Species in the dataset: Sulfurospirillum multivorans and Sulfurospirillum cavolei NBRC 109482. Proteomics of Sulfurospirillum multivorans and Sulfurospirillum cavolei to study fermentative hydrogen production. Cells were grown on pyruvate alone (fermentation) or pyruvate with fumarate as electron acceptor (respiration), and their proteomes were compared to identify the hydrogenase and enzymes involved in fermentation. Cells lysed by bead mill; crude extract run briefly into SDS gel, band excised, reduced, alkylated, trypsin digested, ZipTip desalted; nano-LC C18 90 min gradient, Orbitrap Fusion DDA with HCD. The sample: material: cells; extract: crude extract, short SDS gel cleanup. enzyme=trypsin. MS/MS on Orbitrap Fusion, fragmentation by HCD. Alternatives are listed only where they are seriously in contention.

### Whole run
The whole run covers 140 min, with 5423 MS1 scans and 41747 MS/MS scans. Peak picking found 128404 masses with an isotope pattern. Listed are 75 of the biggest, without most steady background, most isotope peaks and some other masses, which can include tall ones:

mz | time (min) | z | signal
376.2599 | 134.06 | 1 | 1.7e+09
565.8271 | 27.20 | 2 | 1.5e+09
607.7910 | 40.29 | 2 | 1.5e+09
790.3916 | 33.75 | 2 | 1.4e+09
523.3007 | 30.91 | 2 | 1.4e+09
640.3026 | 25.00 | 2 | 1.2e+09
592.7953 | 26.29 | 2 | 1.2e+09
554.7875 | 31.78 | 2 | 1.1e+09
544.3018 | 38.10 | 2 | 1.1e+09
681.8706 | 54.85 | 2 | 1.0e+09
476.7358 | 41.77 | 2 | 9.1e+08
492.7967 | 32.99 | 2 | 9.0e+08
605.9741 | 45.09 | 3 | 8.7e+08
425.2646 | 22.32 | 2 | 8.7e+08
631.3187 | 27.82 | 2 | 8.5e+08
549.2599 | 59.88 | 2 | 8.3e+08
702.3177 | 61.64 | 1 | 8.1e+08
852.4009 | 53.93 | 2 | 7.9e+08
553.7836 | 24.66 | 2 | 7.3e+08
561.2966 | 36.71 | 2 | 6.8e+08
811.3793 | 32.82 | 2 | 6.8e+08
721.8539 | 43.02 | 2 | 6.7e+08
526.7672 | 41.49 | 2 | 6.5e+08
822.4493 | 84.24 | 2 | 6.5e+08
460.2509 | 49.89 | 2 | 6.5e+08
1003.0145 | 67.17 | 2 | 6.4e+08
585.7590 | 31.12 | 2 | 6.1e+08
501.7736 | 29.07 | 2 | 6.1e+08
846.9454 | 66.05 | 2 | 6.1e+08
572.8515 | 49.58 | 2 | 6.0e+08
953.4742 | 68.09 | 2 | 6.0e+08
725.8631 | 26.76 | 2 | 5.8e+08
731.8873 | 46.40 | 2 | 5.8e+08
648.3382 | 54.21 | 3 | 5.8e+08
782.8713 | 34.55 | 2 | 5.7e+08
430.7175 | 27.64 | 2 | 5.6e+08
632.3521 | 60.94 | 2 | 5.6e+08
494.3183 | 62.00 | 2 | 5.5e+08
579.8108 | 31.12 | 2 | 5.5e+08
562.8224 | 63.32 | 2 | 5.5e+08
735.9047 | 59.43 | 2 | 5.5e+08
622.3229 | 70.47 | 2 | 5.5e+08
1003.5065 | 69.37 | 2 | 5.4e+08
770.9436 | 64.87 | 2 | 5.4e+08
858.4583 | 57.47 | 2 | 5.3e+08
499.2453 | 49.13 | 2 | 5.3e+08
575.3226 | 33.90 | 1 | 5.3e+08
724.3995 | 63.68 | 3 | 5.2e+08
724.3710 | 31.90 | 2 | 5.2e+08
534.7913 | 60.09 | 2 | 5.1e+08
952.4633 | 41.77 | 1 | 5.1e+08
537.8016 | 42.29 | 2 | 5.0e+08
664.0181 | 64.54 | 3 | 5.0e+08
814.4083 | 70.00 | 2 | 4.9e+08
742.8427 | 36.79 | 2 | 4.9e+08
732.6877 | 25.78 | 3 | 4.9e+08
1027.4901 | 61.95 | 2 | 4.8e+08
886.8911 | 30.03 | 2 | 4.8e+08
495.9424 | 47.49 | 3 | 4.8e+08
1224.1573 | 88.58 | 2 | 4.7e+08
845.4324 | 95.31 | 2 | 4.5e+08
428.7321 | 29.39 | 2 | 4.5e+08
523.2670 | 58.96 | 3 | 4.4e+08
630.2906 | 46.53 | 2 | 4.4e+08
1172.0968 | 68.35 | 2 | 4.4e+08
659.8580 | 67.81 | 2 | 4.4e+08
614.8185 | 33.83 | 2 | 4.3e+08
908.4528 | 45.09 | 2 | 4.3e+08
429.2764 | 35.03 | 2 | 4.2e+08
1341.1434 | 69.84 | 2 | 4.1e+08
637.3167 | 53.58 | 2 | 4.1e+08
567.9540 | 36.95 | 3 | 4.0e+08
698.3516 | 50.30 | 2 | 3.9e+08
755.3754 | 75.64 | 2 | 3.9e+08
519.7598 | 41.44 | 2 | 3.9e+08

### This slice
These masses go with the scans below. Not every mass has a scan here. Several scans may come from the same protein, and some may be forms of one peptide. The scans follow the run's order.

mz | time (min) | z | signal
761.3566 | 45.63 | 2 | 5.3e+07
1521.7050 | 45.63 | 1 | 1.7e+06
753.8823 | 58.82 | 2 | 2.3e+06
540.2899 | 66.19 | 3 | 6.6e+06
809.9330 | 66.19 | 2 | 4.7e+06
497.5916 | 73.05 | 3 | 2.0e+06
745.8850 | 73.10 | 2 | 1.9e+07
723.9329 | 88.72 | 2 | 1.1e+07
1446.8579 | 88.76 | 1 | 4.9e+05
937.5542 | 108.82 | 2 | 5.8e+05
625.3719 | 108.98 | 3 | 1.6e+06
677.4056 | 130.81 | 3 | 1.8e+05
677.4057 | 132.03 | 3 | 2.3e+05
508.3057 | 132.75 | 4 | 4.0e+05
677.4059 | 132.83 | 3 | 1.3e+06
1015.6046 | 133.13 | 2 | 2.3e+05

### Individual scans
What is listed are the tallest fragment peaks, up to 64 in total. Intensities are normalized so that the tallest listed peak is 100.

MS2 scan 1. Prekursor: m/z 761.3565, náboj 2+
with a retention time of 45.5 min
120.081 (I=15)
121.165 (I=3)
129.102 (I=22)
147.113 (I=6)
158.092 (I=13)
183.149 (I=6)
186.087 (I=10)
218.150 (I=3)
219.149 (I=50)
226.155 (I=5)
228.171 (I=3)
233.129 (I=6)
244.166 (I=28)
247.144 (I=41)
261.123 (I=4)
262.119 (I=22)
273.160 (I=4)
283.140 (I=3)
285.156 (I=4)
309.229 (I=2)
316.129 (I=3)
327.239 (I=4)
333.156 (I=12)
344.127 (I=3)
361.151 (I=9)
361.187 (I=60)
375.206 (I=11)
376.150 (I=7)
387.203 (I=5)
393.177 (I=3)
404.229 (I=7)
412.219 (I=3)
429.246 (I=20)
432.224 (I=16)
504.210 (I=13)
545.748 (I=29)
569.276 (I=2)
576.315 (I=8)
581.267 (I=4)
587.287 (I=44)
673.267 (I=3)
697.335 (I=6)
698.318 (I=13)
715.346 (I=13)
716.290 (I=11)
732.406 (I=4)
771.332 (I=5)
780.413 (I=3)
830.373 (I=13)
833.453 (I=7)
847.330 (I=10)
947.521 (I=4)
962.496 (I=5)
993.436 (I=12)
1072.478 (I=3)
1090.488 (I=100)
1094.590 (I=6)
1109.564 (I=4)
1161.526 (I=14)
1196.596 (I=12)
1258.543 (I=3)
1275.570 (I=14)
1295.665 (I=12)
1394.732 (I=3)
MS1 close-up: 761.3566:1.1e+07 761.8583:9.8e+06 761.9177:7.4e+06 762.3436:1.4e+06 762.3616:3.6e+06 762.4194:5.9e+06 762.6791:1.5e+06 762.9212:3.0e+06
Rank 1: VFNAPYDQPDMPK (0.99)
From: Cbb3-type cytochrome c oxidase subunit CcoO (ccoO, A0AA86AN52)
Identified fragments: 147.113 -> y1, 244.166 -> y2, 375.206 -> y3, 587.287 -> y5, 715.346 -> y6, 830.373 -> y7, 993.436 -> y8, 1090.488 -> y9, 545.748 -> y9 2+, 1161.526 -> y10, 581.267 -> y10 2+, 1275.570 -> y11, 247.144 -> b2, 361.187 -> b3, 432.224 -> b4, 129.102 -> y1-H2O, 226.155 -> y2-H2O, 569.276 -> y5-H2O, 697.335 -> y6-H2O, 698.318 -> y6-NH3, 1072.478 -> y9-H2O, 1258.543 -> y11-NH3, 219.149 -> a2, 404.229 -> a4, 158.092 -> NA-CO internal, 186.087 -> NA internal, 233.129 -> PY-CO internal, 261.123 -> PY internal, 262.119 -> FN internal, 283.140 -> NAP internal, 333.156 -> FNA internal, 344.127 -> PDM internal, 376.150 -> PYD internal, 504.210 -> PYDQ internal, 716.290 -> PYDQPD internal, 120.081 -> imm(F)

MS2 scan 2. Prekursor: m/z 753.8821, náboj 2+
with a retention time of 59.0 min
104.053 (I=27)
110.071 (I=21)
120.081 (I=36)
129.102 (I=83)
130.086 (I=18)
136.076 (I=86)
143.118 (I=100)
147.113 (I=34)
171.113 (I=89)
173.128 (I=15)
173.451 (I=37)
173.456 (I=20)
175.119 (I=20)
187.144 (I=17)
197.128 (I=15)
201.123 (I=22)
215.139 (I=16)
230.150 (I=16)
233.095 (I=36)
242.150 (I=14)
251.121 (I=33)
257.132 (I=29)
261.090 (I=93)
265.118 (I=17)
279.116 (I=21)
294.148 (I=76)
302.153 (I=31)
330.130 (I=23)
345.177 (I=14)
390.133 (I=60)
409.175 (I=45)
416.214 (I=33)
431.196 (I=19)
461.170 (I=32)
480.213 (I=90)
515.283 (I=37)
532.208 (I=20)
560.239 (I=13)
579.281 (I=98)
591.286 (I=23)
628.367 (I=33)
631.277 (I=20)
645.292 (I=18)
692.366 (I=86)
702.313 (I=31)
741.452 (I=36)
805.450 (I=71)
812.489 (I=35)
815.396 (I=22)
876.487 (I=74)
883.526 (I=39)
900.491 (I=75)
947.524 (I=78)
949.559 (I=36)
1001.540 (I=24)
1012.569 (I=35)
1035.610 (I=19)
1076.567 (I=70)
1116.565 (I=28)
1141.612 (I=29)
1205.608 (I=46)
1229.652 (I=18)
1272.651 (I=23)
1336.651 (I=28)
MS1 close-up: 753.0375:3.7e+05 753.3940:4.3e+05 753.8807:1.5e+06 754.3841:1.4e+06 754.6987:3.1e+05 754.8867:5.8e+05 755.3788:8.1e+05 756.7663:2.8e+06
Rank 1: AVMEEAALIVADM(ox)K (0.99)
From: Cbb3-type cytochrome c oxidase subunit CcoO (ccoO, A0AA86AN52)
Identified fragments: 147.113 -> y1, 294.148 -> y2, 409.175 -> y3, 480.213 -> y4, 579.281 -> y5, 692.366 -> y6, 805.450 -> y7, 876.487 -> y8, 947.524 -> y9, 1076.567 -> y10, 1205.608 -> y11, 1336.651 -> y12, 171.113 -> b2, 302.153 -> b3, 431.196 -> b4, 560.239 -> b5, 631.277 -> b6, 702.313 -> b7, 815.396 -> b8, 129.102 -> y1-H2O, 130.086 -> y1-NH3, 230.150 -> y2-CH4SO, 345.177 -> y3-CH4SO, 416.214 -> y4-CH4SO, 515.283 -> y5-CH4SO, 628.367 -> y6-CH4SO, 741.452 -> y7-CH4SO, 812.489 -> y8-CH4SO, 883.526 -> y9-CH4SO, 1012.569 -> y10-CH4SO, 1141.612 -> y11-CH4SO, 1272.651 -> y12-CH4SO, 143.118 -> a2, 233.095 -> ME-CO internal, 261.090 -> ME internal, 330.130 -> EEA internal, 390.133 -> MEE internal, 461.170 -> MEEA internal, 104.053 -> imm(M)
Another precursor seems to contribute: MFLDTPLVASSGNR (2+), giving 175.119 -> y1, 279.116 -> b2, 591.286 -> y6, 900.491 -> y9, 1001.540 -> y10, 1116.565 -> y11, 1229.652 -> y12

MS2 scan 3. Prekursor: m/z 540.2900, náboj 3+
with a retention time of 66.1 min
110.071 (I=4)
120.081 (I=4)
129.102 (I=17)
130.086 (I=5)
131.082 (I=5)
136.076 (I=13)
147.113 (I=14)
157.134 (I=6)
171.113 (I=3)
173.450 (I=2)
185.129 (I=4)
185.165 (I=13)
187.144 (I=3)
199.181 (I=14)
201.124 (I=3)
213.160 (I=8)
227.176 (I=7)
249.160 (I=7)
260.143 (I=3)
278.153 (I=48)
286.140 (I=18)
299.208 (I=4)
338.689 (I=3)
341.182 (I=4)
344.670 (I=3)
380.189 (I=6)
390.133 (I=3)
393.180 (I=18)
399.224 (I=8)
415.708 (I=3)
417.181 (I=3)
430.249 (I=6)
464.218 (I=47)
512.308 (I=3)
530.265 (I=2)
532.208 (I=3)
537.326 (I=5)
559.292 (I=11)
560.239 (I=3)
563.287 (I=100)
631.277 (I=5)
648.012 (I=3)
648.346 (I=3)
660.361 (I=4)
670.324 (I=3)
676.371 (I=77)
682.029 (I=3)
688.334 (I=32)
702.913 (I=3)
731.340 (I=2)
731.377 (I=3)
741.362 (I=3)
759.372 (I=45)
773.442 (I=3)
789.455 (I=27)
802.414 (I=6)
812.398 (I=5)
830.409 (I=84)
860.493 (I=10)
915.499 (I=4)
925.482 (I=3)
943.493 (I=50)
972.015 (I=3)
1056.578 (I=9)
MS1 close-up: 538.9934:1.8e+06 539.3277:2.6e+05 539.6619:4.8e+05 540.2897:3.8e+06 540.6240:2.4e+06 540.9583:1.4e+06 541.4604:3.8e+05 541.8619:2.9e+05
Rank 1: KAVMEEAALIVADMK (0.99)
From: Cbb3-type cytochrome c oxidase subunit CcoO (ccoO, A0AA86AN52)
Identified fragments: 147.113 -> y1, 278.153 -> y2, 393.180 -> y3, 464.218 -> y4, 563.287 -> y5, 676.371 -> y6, 338.689 -> y6 2+, 789.455 -> y7, 860.493 -> y8, 299.208 -> b3, 430.249 -> b4, 559.292 -> b5, 688.334 -> b6, 344.670 -> b6 2+, 759.372 -> b7, 380.189 -> b7 2+, 830.409 -> b8, 415.708 -> b8 2+, 943.493 -> b9, 1056.578 -> b10, 129.102 -> y1-H2O, 130.086 -> y1-NH3, 260.143 -> y2-H2O, 670.324 -> b6-H2O, 741.362 -> b7-H2O, 812.398 -> b8-H2O, 925.482 -> b9-H2O, 731.377 -> a7, 802.414 -> a8, 915.499 -> a9, 157.134 -> AL-CO internal, 171.113 -> AV internal, 185.129 -> AL internal, 185.165 -> IV-CO internal, 199.181 -> LI-CO internal, 213.160 -> IV internal, 227.176 -> LI internal, 286.140 -> VAD internal, 390.133 -> MEE internal, 399.224 -> IVAD internal, 417.181 -> VADM internal

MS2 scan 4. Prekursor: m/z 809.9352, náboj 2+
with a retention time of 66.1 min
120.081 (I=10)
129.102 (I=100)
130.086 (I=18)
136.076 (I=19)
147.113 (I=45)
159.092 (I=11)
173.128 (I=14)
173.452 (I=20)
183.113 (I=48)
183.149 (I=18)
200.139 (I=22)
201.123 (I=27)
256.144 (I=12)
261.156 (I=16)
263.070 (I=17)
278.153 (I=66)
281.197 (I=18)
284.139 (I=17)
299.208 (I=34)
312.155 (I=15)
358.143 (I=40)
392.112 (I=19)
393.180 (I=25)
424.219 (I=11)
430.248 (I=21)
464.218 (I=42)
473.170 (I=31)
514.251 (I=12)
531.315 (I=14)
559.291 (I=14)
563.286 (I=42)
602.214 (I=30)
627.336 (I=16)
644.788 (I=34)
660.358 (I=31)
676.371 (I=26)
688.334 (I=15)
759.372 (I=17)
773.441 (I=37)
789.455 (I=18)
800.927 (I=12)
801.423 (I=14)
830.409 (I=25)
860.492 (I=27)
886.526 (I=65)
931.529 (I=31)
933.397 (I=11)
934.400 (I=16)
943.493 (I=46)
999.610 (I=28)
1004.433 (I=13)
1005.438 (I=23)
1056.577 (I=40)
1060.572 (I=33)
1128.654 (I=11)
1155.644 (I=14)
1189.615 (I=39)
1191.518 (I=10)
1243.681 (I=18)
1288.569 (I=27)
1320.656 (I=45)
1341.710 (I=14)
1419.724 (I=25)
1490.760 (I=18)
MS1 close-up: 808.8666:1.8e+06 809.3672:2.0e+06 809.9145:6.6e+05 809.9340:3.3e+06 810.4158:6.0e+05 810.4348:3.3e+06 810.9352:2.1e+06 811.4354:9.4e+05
Same neutral mass as scan 3, in a different charge state and at about the same time. Shared peaks include that scan's y1, y2, y3, y4, y5, y6, y7 and y8.
Rank 1: KAVMEEAALIVADMK (0.99)
From: Cbb3-type cytochrome c oxidase subunit CcoO (ccoO, A0AA86AN52)
Identified fragments: 147.113 -> y1, 278.153 -> y2, 393.180 -> y3, 464.218 -> y4, 563.286 -> y5, 676.371 -> y6, 789.455 -> y7, 860.492 -> y8, 931.529 -> y9, 1060.572 -> y10, 1189.615 -> y11, 1320.656 -> y12, 1419.724 -> y13, 1490.760 -> y14, 200.139 -> b2, 299.208 -> b3, 430.248 -> b4, 559.291 -> b5, 688.334 -> b6, 759.372 -> b7, 830.409 -> b8, 943.493 -> b9, 1056.577 -> b10, 1155.644 -> b11, 1341.710 -> b13, 129.102 -> y1-H2O, 130.086 -> y1-NH3, 183.113 -> b2-NH3, 281.197 -> b3-H2O, 800.927 -> precursor-H2O 2+, 801.423 -> precursor-NH3 2+
Another precursor seems to contribute: EVM(ox)DEILIEAEAIK (2+), giving 531.315 -> y5, 660.358 -> y6, 773.441 -> y7, 886.526 -> y8, 999.610 -> y9, 1128.654 -> y10, 1243.681 -> y11

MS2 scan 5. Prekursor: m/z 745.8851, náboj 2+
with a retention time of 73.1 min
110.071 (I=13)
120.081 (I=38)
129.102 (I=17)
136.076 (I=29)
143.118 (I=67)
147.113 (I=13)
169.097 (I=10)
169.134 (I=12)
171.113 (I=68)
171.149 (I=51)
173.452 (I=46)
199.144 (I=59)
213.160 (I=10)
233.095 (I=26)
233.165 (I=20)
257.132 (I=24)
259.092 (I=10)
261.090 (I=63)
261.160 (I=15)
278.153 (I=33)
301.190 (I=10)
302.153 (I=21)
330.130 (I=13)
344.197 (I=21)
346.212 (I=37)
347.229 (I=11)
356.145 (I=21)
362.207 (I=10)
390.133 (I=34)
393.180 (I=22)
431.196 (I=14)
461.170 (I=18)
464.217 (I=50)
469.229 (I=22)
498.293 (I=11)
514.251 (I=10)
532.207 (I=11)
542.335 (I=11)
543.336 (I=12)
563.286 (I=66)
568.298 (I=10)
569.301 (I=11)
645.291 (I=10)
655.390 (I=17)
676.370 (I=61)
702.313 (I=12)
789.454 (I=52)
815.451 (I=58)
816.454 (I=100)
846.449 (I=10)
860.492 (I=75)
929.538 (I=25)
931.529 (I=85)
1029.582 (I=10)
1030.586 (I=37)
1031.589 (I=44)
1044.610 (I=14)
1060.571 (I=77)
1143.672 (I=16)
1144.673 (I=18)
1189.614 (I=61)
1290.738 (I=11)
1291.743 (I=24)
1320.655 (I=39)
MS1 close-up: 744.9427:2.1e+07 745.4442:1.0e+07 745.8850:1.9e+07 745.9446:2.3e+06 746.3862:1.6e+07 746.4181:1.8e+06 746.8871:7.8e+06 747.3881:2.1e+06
Relative to scan 2, the neutral mass is about 15.99 Da lighter. Shared peaks include that scan's b2, b3, b4, b7 and y1. Shifted by that mass: that scan's y2 to 278.153, y3 to 393.180, y4 to 464.217, y5 to 563.286, y6 to 676.370.
Rank 1: AVMEEAALIVADMK (0.99)
From: Cbb3-type cytochrome c oxidase subunit CcoO (ccoO, A0AA86AN52)
Identified fragments: 147.113 -> y1, 278.153 -> y2, 393.180 -> y3, 464.217 -> y4, 563.286 -> y5, 676.370 -> y6, 789.454 -> y7, 860.492 -> y8, 931.529 -> y9, 1060.571 -> y10, 1189.614 -> y11, 1320.655 -> y12, 171.113 -> b2, 302.153 -> b3, 431.196 -> b4, 702.313 -> b7, 129.102 -> y1-H2O, 143.118 -> a2, 213.160 -> IV internal, 233.095 -> ME-CO internal, 259.092 -> EE internal, 261.090 -> ME internal, 330.130 -> EEA internal, 390.133 -> MEE internal, 461.170 -> MEEA internal
Another precursor seems to contribute: VVFLTIPEEIVTK (2+), giving 199.144 -> b2, 346.212 -> b3, 347.229 -> y3, 815.451 -> y7, 1029.582 -> y9

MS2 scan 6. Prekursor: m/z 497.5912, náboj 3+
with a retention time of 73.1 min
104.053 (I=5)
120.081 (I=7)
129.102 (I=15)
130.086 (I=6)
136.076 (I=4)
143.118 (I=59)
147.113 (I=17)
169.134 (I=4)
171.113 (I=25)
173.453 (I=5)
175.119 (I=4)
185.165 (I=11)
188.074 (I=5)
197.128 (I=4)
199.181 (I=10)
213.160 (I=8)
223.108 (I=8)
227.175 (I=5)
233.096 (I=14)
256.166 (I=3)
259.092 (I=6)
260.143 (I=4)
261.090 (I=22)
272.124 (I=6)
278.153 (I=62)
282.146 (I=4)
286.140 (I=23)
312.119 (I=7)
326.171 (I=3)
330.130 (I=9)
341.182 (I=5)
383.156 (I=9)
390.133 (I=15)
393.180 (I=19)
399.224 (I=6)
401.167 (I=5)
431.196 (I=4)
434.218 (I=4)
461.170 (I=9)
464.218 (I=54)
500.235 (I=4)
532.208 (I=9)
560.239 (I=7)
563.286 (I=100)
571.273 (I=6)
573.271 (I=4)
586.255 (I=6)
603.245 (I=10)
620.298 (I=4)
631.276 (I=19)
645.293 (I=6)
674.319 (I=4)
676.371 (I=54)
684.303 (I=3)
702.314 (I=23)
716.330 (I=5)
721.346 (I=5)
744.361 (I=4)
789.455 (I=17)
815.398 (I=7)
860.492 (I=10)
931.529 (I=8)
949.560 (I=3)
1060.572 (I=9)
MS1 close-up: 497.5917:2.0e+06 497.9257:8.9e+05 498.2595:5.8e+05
The same neutral mass as scan 5, in a different charge state and at about the same time. Recurring here: scan 5's y3, y4, y5, y6, y7, y8, y9 and y10.
Rank 1: AVMEEAALIVADMK (0.99)
From: Cbb3-type cytochrome c oxidase subunit CcoO (ccoO, A0AA86AN52)
Identified fragments: 147.113 -> y1, 278.153 -> y2, 393.180 -> y3, 464.218 -> y4, 563.286 -> y5, 282.146 -> y5 2+, 676.371 -> y6, 789.455 -> y7, 860.492 -> y8, 931.529 -> y9, 1060.572 -> y10, 171.113 -> b2, 431.196 -> b4, 560.239 -> b5, 631.276 -> b6, 702.314 -> b7, 815.398 -> b8, 129.102 -> y1-H2O, 130.086 -> y1-NH3, 260.143 -> y2-H2O, 684.303 -> b7-H2O, 143.118 -> a2, 674.319 -> a7, 185.165 -> IV-CO internal, 199.181 -> LI-CO internal, 213.160 -> IV internal, 227.175 -> LI internal, 233.096 -> ME-CO internal, 256.166 -> AAL internal, 259.092 -> EE internal, 261.090 -> ME internal, 272.124 -> EAA internal, 286.140 -> VAD internal, 312.119 -> EEA-H2O internal, 330.130 -> EEA internal, 390.133 -> MEE internal, 399.224 -> IVAD internal, 401.167 -> EEAA internal, 461.170 -> MEEA internal, 104.053 -> imm(M)

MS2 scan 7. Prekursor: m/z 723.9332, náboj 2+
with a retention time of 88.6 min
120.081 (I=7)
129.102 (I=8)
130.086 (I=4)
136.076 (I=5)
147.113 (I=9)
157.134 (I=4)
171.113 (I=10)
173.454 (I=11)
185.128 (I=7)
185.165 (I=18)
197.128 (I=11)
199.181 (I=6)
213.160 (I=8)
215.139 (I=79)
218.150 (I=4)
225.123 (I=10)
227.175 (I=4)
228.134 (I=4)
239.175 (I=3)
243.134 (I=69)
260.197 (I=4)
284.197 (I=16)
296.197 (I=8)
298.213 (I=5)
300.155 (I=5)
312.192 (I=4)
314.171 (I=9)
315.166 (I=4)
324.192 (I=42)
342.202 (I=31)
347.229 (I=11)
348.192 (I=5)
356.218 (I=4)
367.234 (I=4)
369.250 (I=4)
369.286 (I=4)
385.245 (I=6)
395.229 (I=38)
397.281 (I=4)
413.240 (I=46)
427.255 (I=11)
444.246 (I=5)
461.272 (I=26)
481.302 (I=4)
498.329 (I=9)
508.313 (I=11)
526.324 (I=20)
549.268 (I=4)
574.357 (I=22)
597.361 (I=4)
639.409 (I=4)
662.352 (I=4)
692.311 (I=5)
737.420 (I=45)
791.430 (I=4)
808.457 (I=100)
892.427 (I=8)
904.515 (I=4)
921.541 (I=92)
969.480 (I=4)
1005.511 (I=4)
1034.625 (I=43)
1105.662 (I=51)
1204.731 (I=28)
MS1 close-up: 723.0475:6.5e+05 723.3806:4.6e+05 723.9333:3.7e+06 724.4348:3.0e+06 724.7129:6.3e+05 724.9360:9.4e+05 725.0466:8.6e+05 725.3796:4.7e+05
Rank 1: EIVALIAYLNSLK (0.99)
From: Cbb3-type cytochrome c oxidase subunit CcoO (ccoO, A0AA86AN52)
Identified fragments: 147.113 -> y1, 260.197 -> y2, 347.229 -> y3, 461.272 -> y4, 574.357 -> y5, 737.420 -> y6, 808.457 -> y7, 921.541 -> y8, 1034.625 -> y9, 1105.662 -> y10, 1204.731 -> y11, 243.134 -> b2, 342.202 -> b3, 413.240 -> b4, 526.324 -> b5, 639.409 -> b6, 129.102 -> y1-H2O, 130.086 -> y1-NH3, 444.246 -> y4-NH3, 791.430 -> y7-NH3, 904.515 -> y8-NH3, 225.123 -> b2-H2O, 324.192 -> b3-H2O, 395.229 -> b4-H2O, 508.313 -> b5-H2O, 215.139 -> a2, 385.245 -> a4, 498.329 -> a5, 157.134 -> AL-CO internal, 171.113 -> VA internal, 185.128 -> AL internal, 185.165 -> IV-CO internal, 199.181 -> LI-CO internal, 213.160 -> IV internal, 227.175 -> LI internal, 228.134 -> LN internal, 284.197 -> IVA internal, 298.213 -> ALI internal, 315.166 -> LNS internal, 348.192 -> IAY internal, 369.250 -> ALIA internal, 397.281 -> IVAL internal, 136.076 -> imm(Y)

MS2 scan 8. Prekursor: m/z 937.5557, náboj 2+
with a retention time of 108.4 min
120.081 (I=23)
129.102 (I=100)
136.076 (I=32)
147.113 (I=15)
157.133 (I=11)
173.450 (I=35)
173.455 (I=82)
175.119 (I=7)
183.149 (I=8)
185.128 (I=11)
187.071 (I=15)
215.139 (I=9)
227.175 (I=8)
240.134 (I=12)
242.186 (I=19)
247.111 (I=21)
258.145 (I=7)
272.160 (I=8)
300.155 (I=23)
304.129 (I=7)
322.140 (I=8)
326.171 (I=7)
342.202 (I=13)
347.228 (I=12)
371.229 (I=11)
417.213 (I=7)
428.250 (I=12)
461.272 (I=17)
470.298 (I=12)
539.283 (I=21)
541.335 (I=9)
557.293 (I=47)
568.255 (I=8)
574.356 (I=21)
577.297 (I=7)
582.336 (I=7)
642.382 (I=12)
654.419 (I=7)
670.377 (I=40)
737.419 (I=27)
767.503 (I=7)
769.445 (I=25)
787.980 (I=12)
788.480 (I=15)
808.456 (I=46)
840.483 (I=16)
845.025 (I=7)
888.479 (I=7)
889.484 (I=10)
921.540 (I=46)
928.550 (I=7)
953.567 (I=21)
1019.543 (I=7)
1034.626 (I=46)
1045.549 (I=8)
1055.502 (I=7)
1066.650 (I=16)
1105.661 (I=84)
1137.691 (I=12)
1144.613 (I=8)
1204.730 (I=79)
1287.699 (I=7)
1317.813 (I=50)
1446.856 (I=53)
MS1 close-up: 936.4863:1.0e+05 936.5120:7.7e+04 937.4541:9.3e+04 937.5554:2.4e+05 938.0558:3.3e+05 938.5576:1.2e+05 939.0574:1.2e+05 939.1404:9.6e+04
Against scan 7, this peptide measures about 427.24 Da heavier. The peaks in common include that scan's y4, y5, y6, y7, y8, y9, y10 and y11. Moved by the same mass: that scan's b2 to 670.377 (b6 here), b3 to 769.445 (b7 here), b4 to 840.483 (b8 here), b5 to 953.567 (b9 here), b6 to 1066.650 (b10 here).
Rank 1: GEIKEIVALIAYLNSLK (0.99)
From: Cbb3-type cytochrome c oxidase subunit CcoO (ccoO, A0AA86AN52)
Identified fragments: 147.113 -> y1, 347.228 -> y3, 461.272 -> y4, 574.356 -> y5, 737.419 -> y6, 808.456 -> y7, 921.540 -> y8, 1034.626 -> y9, 1105.661 -> y10, 1204.730 -> y11, 1317.813 -> y12, 1446.856 -> y13, 787.980 -> y14 2+, 187.071 -> b2, 300.155 -> b3, 428.250 -> b4, 557.293 -> b5, 670.377 -> b6, 769.445 -> b7, 840.483 -> b8, 953.567 -> b9, 1066.650 -> b10, 1137.691 -> b11, 129.102 -> y1-H2O, 242.186 -> y2-H2O, 539.283 -> b5-H2O, 272.160 -> a3, 642.382 -> a6, 928.550 -> precursor-H2O 2+, 157.133 -> AL-CO internal, 185.128 -> AL internal, 227.175 -> LI internal, 240.134 -> KE-H2O internal, 258.145 -> KE internal, 342.202 -> EIV internal, 371.229 -> EIK internal, 470.298 -> KEIV internal, 136.076 -> imm(Y), 788.480 -> y14 2+ isotope

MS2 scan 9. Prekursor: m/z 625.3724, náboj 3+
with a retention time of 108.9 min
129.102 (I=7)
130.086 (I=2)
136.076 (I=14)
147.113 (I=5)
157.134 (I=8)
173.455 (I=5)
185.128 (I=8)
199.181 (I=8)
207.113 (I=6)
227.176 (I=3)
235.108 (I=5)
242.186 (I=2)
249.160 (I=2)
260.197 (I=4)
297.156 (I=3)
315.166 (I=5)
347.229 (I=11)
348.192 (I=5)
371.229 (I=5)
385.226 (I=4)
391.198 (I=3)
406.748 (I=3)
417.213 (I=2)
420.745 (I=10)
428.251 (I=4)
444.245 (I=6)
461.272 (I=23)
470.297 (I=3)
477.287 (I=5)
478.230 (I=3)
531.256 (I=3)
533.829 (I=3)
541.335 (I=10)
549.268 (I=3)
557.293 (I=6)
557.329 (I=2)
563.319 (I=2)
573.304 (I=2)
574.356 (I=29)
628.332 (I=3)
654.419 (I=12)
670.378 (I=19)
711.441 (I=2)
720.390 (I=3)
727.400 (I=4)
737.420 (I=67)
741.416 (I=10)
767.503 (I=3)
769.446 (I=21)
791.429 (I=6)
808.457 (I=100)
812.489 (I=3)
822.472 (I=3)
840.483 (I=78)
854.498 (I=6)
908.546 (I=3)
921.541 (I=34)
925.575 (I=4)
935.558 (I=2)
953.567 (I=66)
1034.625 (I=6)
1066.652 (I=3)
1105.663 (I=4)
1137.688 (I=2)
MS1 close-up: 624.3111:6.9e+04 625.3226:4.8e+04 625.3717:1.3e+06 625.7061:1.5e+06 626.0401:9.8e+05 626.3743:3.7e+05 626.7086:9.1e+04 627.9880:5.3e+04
Same neutral mass as scan 8, at another charge and at about the same time. Recurring here: that scan's y3, y4, y5, y6, y7, y8, y9 and y10.
Rank 1: GEIKEIVALIAYLNSLK (0.95)
From: Cbb3-type cytochrome c oxidase subunit CcoO (ccoO, A0AA86AN52)
Identified fragments: 147.113 -> y1, 260.197 -> y2, 347.229 -> y3, 461.272 -> y4, 574.356 -> y5, 737.420 -> y6, 808.457 -> y7, 921.541 -> y8, 1034.625 -> y9, 1105.663 -> y10, 428.251 -> b4, 557.293 -> b5, 670.378 -> b6, 769.446 -> b7, 385.226 -> b7 2+, 840.483 -> b8, 420.745 -> b8 2+, 953.567 -> b9, 477.287 -> b9 2+, 1066.652 -> b10, 533.829 -> b10 2+, 1137.688 -> b11, 129.102 -> y1-H2O, 130.086 -> y1-NH3, 242.186 -> y2-H2O, 444.245 -> y4-NH3, 557.329 -> y5-NH3, 720.390 -> y6-NH3, 791.429 -> y7-NH3, 822.472 -> b8-H2O, 935.558 -> b9-H2O, 812.489 -> a8, 925.575 -> a9, 157.134 -> AL-CO internal, 185.128 -> AL internal, 199.181 -> LI-CO internal, 207.113 -> AY-CO internal, 227.176 -> LI internal, 235.108 -> AY internal, 297.156 -> LNS-H2O internal, 315.166 -> LNS internal, 348.192 -> IAY internal, 371.229 -> EIK internal, 391.198 -> YLN internal, 470.297 -> KEIV internal, 478.230 -> YLNS internal, 136.076 -> imm(Y)

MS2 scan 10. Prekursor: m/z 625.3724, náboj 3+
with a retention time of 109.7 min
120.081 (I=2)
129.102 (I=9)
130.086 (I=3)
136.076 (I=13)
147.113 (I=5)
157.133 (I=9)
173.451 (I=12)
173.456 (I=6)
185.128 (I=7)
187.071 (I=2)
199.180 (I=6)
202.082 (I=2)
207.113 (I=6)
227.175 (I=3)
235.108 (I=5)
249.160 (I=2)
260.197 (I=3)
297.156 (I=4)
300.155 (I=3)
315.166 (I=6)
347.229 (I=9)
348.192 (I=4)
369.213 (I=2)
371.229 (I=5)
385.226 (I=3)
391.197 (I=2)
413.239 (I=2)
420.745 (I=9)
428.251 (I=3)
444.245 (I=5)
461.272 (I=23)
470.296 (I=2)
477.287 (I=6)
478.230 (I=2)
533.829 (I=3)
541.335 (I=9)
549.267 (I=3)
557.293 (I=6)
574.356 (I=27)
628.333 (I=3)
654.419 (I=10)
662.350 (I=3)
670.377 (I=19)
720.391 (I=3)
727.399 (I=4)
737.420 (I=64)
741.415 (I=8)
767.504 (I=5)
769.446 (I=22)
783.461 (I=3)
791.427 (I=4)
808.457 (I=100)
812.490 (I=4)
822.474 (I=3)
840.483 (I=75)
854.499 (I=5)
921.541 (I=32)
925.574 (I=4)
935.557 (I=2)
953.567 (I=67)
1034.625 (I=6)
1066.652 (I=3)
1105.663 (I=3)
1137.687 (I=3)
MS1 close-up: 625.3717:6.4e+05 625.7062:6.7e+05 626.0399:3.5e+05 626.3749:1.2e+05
The same precursor as scan 9. The peaks in common include scan 9's y3, y4, y5, y6, y7, y8, y9 and y10.
Rank 1: GEIKEIVALIAYLNSLK (0.99)
From: Cbb3-type cytochrome c oxidase subunit CcoO (ccoO, A0AA86AN52)
Identified fragments: 147.113 -> y1, 260.197 -> y2, 347.229 -> y3, 461.272 -> y4, 574.356 -> y5, 737.420 -> y6, 369.213 -> y6 2+, 808.457 -> y7, 921.541 -> y8, 1034.625 -> y9, 1105.663 -> y10, 187.071 -> b2, 300.155 -> b3, 428.251 -> b4, 557.293 -> b5, 670.377 -> b6, 769.446 -> b7, 385.226 -> b7 2+, 840.483 -> b8, 420.745 -> b8 2+, 953.567 -> b9, 477.287 -> b9 2+, 1066.652 -> b10, 533.829 -> b10 2+, 1137.687 -> b11, 129.102 -> y1-H2O, 130.086 -> y1-NH3, 444.245 -> y4-NH3, 720.391 -> y6-NH3, 791.427 -> y7-NH3, 822.474 -> b8-H2O, 935.557 -> b9-H2O, 812.490 -> a8, 925.574 -> a9, 157.133 -> AL-CO internal, 185.128 -> AL internal, 199.180 -> LI-CO internal, 202.082 -> NS internal, 207.113 -> AY-CO internal, 227.175 -> LI internal, 235.108 -> AY internal, 297.156 -> LNS-H2O internal, 315.166 -> LNS internal, 348.192 -> IAY internal, 371.229 -> EIK internal, 391.197 -> YLN internal, 413.239 -> EIVA internal, 470.296 -> KEIV internal, 478.230 -> YLNS internal, 136.076 -> imm(Y)

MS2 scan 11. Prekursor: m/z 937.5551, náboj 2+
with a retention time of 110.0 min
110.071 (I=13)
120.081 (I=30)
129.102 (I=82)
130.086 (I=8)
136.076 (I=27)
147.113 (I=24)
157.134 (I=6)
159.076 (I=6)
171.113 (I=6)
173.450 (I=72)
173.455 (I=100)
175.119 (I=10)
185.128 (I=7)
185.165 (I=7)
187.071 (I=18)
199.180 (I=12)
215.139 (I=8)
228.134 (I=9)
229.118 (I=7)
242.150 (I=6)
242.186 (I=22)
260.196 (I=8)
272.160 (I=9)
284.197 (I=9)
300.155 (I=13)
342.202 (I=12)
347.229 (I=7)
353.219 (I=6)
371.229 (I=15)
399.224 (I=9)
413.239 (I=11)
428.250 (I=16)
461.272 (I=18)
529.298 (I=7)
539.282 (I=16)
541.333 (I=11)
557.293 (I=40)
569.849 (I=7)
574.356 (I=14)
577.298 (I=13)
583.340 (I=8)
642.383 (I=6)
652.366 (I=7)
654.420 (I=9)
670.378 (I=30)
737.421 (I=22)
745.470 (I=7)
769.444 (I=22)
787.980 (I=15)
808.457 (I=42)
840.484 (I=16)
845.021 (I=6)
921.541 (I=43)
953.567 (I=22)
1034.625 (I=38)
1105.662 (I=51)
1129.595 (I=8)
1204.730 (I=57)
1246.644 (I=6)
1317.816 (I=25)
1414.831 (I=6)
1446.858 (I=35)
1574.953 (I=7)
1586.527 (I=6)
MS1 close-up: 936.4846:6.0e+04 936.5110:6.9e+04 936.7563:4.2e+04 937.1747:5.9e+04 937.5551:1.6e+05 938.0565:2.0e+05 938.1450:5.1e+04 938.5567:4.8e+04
Same neutral mass as scan 9, in a different charge state. Shared peaks include that scan's y3, y4, y5, y6, y7, y8, y9 and y10.
Rank 1: GEIKEIVALIAYLNSLK (0.99)
From: Cbb3-type cytochrome c oxidase subunit CcoO (ccoO, A0AA86AN52)
Identified fragments: 147.113 -> y1, 260.196 -> y2, 347.229 -> y3, 461.272 -> y4, 574.356 -> y5, 737.421 -> y6, 808.457 -> y7, 921.541 -> y8, 1034.625 -> y9, 1105.662 -> y10, 1204.730 -> y11, 1317.816 -> y12, 1446.858 -> y13, 1574.953 -> y14, 787.980 -> y14 2+, 187.071 -> b2, 300.155 -> b3, 428.250 -> b4, 557.293 -> b5, 670.378 -> b6, 769.444 -> b7, 840.484 -> b8, 953.567 -> b9, 129.102 -> y1-H2O, 130.086 -> y1-NH3, 242.186 -> y2-H2O, 539.282 -> b5-H2O, 652.366 -> b6-H2O, 159.076 -> a2, 272.160 -> a3, 529.298 -> a5, 642.383 -> a6, 157.134 -> AL-CO internal, 171.113 -> VA internal, 185.128 -> AL internal, 228.134 -> LN internal, 284.197 -> IVA internal, 342.202 -> EIV internal, 353.219 -> EIK-H2O internal, 371.229 -> EIK internal, 413.239 -> EIVA internal, 136.076 -> imm(Y)

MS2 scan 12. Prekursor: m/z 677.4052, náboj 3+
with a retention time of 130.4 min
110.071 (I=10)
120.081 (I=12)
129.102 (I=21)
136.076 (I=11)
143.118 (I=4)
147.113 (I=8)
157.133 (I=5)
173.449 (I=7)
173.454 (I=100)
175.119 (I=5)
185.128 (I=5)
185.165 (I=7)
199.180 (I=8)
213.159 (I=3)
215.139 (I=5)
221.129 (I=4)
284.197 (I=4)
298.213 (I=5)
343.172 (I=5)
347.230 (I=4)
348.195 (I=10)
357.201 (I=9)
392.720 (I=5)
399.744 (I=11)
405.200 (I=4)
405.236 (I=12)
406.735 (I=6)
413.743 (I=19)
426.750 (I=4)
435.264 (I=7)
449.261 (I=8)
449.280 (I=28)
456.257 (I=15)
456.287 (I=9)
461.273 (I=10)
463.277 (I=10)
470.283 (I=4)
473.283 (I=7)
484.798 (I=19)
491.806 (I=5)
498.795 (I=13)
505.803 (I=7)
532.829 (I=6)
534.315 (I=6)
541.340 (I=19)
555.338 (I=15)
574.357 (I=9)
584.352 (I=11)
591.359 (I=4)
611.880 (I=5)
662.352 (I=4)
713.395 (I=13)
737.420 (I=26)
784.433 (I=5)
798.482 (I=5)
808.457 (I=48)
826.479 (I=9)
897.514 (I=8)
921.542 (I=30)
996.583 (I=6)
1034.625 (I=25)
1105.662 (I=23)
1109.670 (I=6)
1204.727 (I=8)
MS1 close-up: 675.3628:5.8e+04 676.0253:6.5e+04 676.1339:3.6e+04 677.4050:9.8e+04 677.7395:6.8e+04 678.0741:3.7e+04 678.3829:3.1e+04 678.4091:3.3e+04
Compared with scan 8, this peptide measures about 156.10 Da heavier. Recurring here: scan 8's y4, y5, y6, y7, y8, y9, y10 and y11. Moved by the same mass: that scan's b2 to 343.172 (b3 here), b3 to 456.257 (b4 here), b4 to 584.352 (b5 here), b5 to 713.395 (b6 here), b6 to 826.479 (b7 here).
Rank 1: RGEIKEIVALIAYLNSLK (0.99)
From: Cbb3-type cytochrome c oxidase subunit CcoO (ccoO, A0AA86AN52)
Identified fragments: 147.113 -> y1, 347.230 -> y3, 461.273 -> y4, 574.357 -> y5, 737.420 -> y6, 808.457 -> y7, 921.542 -> y8, 1034.625 -> y9, 1105.662 -> y10, 1204.727 -> y11, 343.172 -> b3, 456.257 -> b4, 584.352 -> b5, 713.395 -> b6, 357.201 -> b6 2+, 826.479 -> b7, 413.743 -> b7 2+, 463.277 -> b8 2+, 996.583 -> b9, 498.795 -> b9 2+, 1109.670 -> b10, 555.338 -> b10 2+, 611.880 -> b11 2+, 129.102 -> y1-H2O, 348.195 -> b6-H2O 2+, 798.482 -> a7, 157.133 -> AL-CO internal, 185.128 -> AL internal, 185.165 -> IV-CO internal, 213.159 -> IV internal, 284.197 -> IVA internal, 298.213 -> ALI internal, 136.076 -> imm(Y)

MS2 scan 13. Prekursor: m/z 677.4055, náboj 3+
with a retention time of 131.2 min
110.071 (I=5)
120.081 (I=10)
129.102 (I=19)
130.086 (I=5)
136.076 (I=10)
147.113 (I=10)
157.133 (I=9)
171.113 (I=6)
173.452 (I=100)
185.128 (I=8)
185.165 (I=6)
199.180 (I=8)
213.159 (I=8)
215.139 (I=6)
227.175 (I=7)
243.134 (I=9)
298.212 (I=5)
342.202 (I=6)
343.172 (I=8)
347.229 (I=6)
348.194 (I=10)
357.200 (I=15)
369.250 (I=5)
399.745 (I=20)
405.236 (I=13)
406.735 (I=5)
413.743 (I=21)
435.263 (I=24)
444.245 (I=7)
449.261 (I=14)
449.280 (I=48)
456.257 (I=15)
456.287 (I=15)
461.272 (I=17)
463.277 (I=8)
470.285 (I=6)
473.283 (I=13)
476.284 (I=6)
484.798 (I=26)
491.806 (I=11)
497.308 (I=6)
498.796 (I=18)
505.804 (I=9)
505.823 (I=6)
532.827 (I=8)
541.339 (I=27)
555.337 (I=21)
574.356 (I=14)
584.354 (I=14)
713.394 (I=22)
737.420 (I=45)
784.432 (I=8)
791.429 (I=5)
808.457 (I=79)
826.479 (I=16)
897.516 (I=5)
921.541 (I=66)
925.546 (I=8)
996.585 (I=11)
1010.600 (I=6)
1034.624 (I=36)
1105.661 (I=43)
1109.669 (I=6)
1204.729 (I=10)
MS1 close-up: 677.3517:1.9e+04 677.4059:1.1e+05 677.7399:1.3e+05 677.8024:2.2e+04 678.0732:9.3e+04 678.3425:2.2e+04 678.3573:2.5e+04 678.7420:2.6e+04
Same precursor as scan 12. Shared peaks include that scan's y4, y5, y6, y7, y8, y9, y10 and y11.
Rank 1: RGEIKEIVALIAYLNSLK (0.99)
From: Cbb3-type cytochrome c oxidase subunit CcoO (ccoO, A0AA86AN52)
Identified fragments: 147.113 -> y1, 347.229 -> y3, 461.272 -> y4, 574.356 -> y5, 737.420 -> y6, 808.457 -> y7, 921.541 -> y8, 1034.624 -> y9, 1105.661 -> y10, 1204.729 -> y11, 343.172 -> b3, 456.257 -> b4, 584.354 -> b5, 713.394 -> b6, 357.200 -> b6 2+, 826.479 -> b7, 413.743 -> b7 2+, 925.546 -> b8, 463.277 -> b8 2+, 996.585 -> b9, 498.796 -> b9 2+, 1109.669 -> b10, 555.337 -> b10 2+, 129.102 -> y1-H2O, 130.086 -> y1-NH3, 444.245 -> y4-NH3, 791.429 -> y7-NH3, 348.194 -> b6-H2O 2+, 157.133 -> AL-CO internal, 171.113 -> VA internal, 185.128 -> AL internal, 185.165 -> IV-CO internal, 199.180 -> LI-CO internal, 213.159 -> IV internal, 215.139 -> EI-CO internal, 227.175 -> LI internal, 243.134 -> EI internal, 298.212 -> ALI internal, 342.202 -> EIV internal, 369.250 -> ALIA internal, 136.076 -> imm(Y)

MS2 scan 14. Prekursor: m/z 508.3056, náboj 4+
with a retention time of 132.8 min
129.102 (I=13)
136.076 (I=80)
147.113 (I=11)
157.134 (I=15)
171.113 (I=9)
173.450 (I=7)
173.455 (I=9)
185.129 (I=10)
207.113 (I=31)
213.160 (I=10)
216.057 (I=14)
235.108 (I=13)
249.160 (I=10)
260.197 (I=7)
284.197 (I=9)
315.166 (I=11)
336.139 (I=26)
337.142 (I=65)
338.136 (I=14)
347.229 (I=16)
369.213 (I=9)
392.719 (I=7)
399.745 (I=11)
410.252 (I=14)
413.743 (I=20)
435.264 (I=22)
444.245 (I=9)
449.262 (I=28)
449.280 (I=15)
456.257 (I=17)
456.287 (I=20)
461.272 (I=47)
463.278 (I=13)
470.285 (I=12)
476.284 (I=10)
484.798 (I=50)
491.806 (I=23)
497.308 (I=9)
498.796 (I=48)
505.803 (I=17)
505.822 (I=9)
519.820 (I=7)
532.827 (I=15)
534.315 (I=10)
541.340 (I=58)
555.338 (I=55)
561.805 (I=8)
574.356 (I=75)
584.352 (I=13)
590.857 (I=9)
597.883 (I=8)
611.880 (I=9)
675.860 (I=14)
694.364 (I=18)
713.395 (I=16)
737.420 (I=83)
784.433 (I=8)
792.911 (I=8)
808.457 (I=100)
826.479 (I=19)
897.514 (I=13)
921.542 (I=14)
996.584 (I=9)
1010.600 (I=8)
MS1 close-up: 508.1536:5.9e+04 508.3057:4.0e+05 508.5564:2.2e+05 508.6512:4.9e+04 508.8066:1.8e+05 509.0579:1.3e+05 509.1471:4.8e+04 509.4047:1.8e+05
The same neutral mass as scan 12, in a different charge state, but 2 min later. Recurring here: scan 12's b11 2+, y1, y3, y4, y5, y6, y7 and y8.
Rank 1: RGEIKEIVALIAYLNSLK (0.99)
From: Cbb3-type cytochrome c oxidase subunit CcoO (ccoO, A0AA86AN52)
Identified fragments: 147.113 -> y1, 260.197 -> y2, 347.229 -> y3, 461.272 -> y4, 574.356 -> y5, 737.420 -> y6, 369.213 -> y6 2+, 808.457 -> y7, 921.542 -> y8, 456.257 -> b4, 584.352 -> b5, 713.395 -> b6, 826.479 -> b7, 413.743 -> b7 2+, 463.278 -> b8 2+, 996.584 -> b9, 498.796 -> b9 2+, 555.338 -> b10 2+, 611.880 -> b11 2+, 129.102 -> y1-H2O, 444.245 -> y4-NH3, 157.134 -> AL-CO internal, 171.113 -> VA internal, 185.129 -> AL internal, 207.113 -> AY-CO internal, 213.160 -> IV internal, 235.108 -> AY internal, 284.197 -> IVA internal, 315.166 -> LNS internal, 136.076 -> imm(Y)

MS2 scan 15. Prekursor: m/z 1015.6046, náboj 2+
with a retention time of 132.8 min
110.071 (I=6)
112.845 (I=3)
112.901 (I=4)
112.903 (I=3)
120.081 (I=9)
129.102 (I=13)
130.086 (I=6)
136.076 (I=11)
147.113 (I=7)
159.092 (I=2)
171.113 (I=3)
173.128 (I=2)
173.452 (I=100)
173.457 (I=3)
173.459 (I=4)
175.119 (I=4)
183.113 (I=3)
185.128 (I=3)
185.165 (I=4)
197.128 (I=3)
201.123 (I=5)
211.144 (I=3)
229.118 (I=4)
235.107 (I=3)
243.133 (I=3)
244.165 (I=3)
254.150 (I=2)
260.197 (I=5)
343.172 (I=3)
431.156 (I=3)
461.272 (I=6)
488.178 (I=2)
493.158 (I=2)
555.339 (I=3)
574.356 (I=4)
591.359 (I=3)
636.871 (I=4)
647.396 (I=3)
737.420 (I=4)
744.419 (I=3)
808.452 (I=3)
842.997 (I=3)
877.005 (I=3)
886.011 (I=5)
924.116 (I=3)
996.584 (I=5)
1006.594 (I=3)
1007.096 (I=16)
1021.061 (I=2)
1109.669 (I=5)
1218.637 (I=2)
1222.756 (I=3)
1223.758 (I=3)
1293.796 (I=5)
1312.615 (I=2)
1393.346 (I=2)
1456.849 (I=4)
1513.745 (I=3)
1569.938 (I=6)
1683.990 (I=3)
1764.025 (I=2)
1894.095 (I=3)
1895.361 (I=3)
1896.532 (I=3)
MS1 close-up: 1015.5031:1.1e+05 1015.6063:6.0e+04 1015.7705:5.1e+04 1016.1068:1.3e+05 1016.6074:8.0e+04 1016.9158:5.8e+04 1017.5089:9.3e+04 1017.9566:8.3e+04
Same neutral mass as scan 13, in a different charge state, but 2 min later. Recurring here: scan 13's b9, b10, b10 2+, y1, y4, y5, y6 and y7.
Rank 1: RGEIKEIVALIAYLNSLK (0.99)
From: Cbb3-type cytochrome c oxidase subunit CcoO (ccoO, A0AA86AN52)
Identified fragments: 147.113 -> y1, 260.197 -> y2, 461.272 -> y4, 574.356 -> y5, 737.420 -> y6, 808.452 -> y7, 343.172 -> b3, 996.584 -> b9, 1109.669 -> b10, 555.339 -> b10 2+, 1222.756 -> b11, 1293.796 -> b12, 647.396 -> b12 2+, 1456.849 -> b13, 1569.938 -> b14, 1683.990 -> b15, 886.011 -> b16 2+, 129.102 -> y1-H2O, 130.086 -> y1-NH3, 877.005 -> b16-H2O 2+, 1006.594 -> precursor-H2O 2+, 1007.096 -> precursor-NH3 2+, 136.076 -> imm(Y), 1223.758 -> b11 isotope

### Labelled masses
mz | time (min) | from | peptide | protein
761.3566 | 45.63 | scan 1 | VFNAPYDQPDMPK | ccoO
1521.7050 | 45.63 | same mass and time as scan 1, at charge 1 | VFNAPYDQPDMPK | ccoO
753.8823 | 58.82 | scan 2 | AVMEEAALIVADM(ox)K | ccoO
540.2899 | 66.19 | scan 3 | KAVMEEAALIVADMK | ccoO
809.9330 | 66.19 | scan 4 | KAVMEEAALIVADMK | ccoO
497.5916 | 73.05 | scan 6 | AVMEEAALIVADMK | ccoO
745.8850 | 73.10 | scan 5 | AVMEEAALIVADMK | ccoO
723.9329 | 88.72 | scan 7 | EIVALIAYLNSLK | ccoO
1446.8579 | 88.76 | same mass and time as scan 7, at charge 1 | EIVALIAYLNSLK | ccoO
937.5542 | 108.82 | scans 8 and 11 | GEIKEIVALIAYLNSLK | ccoO
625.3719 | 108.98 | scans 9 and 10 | GEIKEIVALIAYLNSLK | ccoO
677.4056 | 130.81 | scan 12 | RGEIKEIVALIAYLNSLK | ccoO
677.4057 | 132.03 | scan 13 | RGEIKEIVALIAYLNSLK | ccoO
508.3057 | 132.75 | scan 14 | RGEIKEIVALIAYLNSLK | ccoO
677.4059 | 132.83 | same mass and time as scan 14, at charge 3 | RGEIKEIVALIAYLNSLK | ccoO
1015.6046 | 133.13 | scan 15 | RGEIKEIVALIAYLNSLK | ccoO

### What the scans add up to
- Scans 1, 2, 3, 4, 5, 6, 7, 8, 9, 10, 11, 12, 13, 14 and 15: 6 peptides of Cbb3-type cytochrome c oxidase subunit CcoO (ccoO, A0AA86AN52). These scans cover residues 159-171, 180-194 and 204-221 of its 221 residues.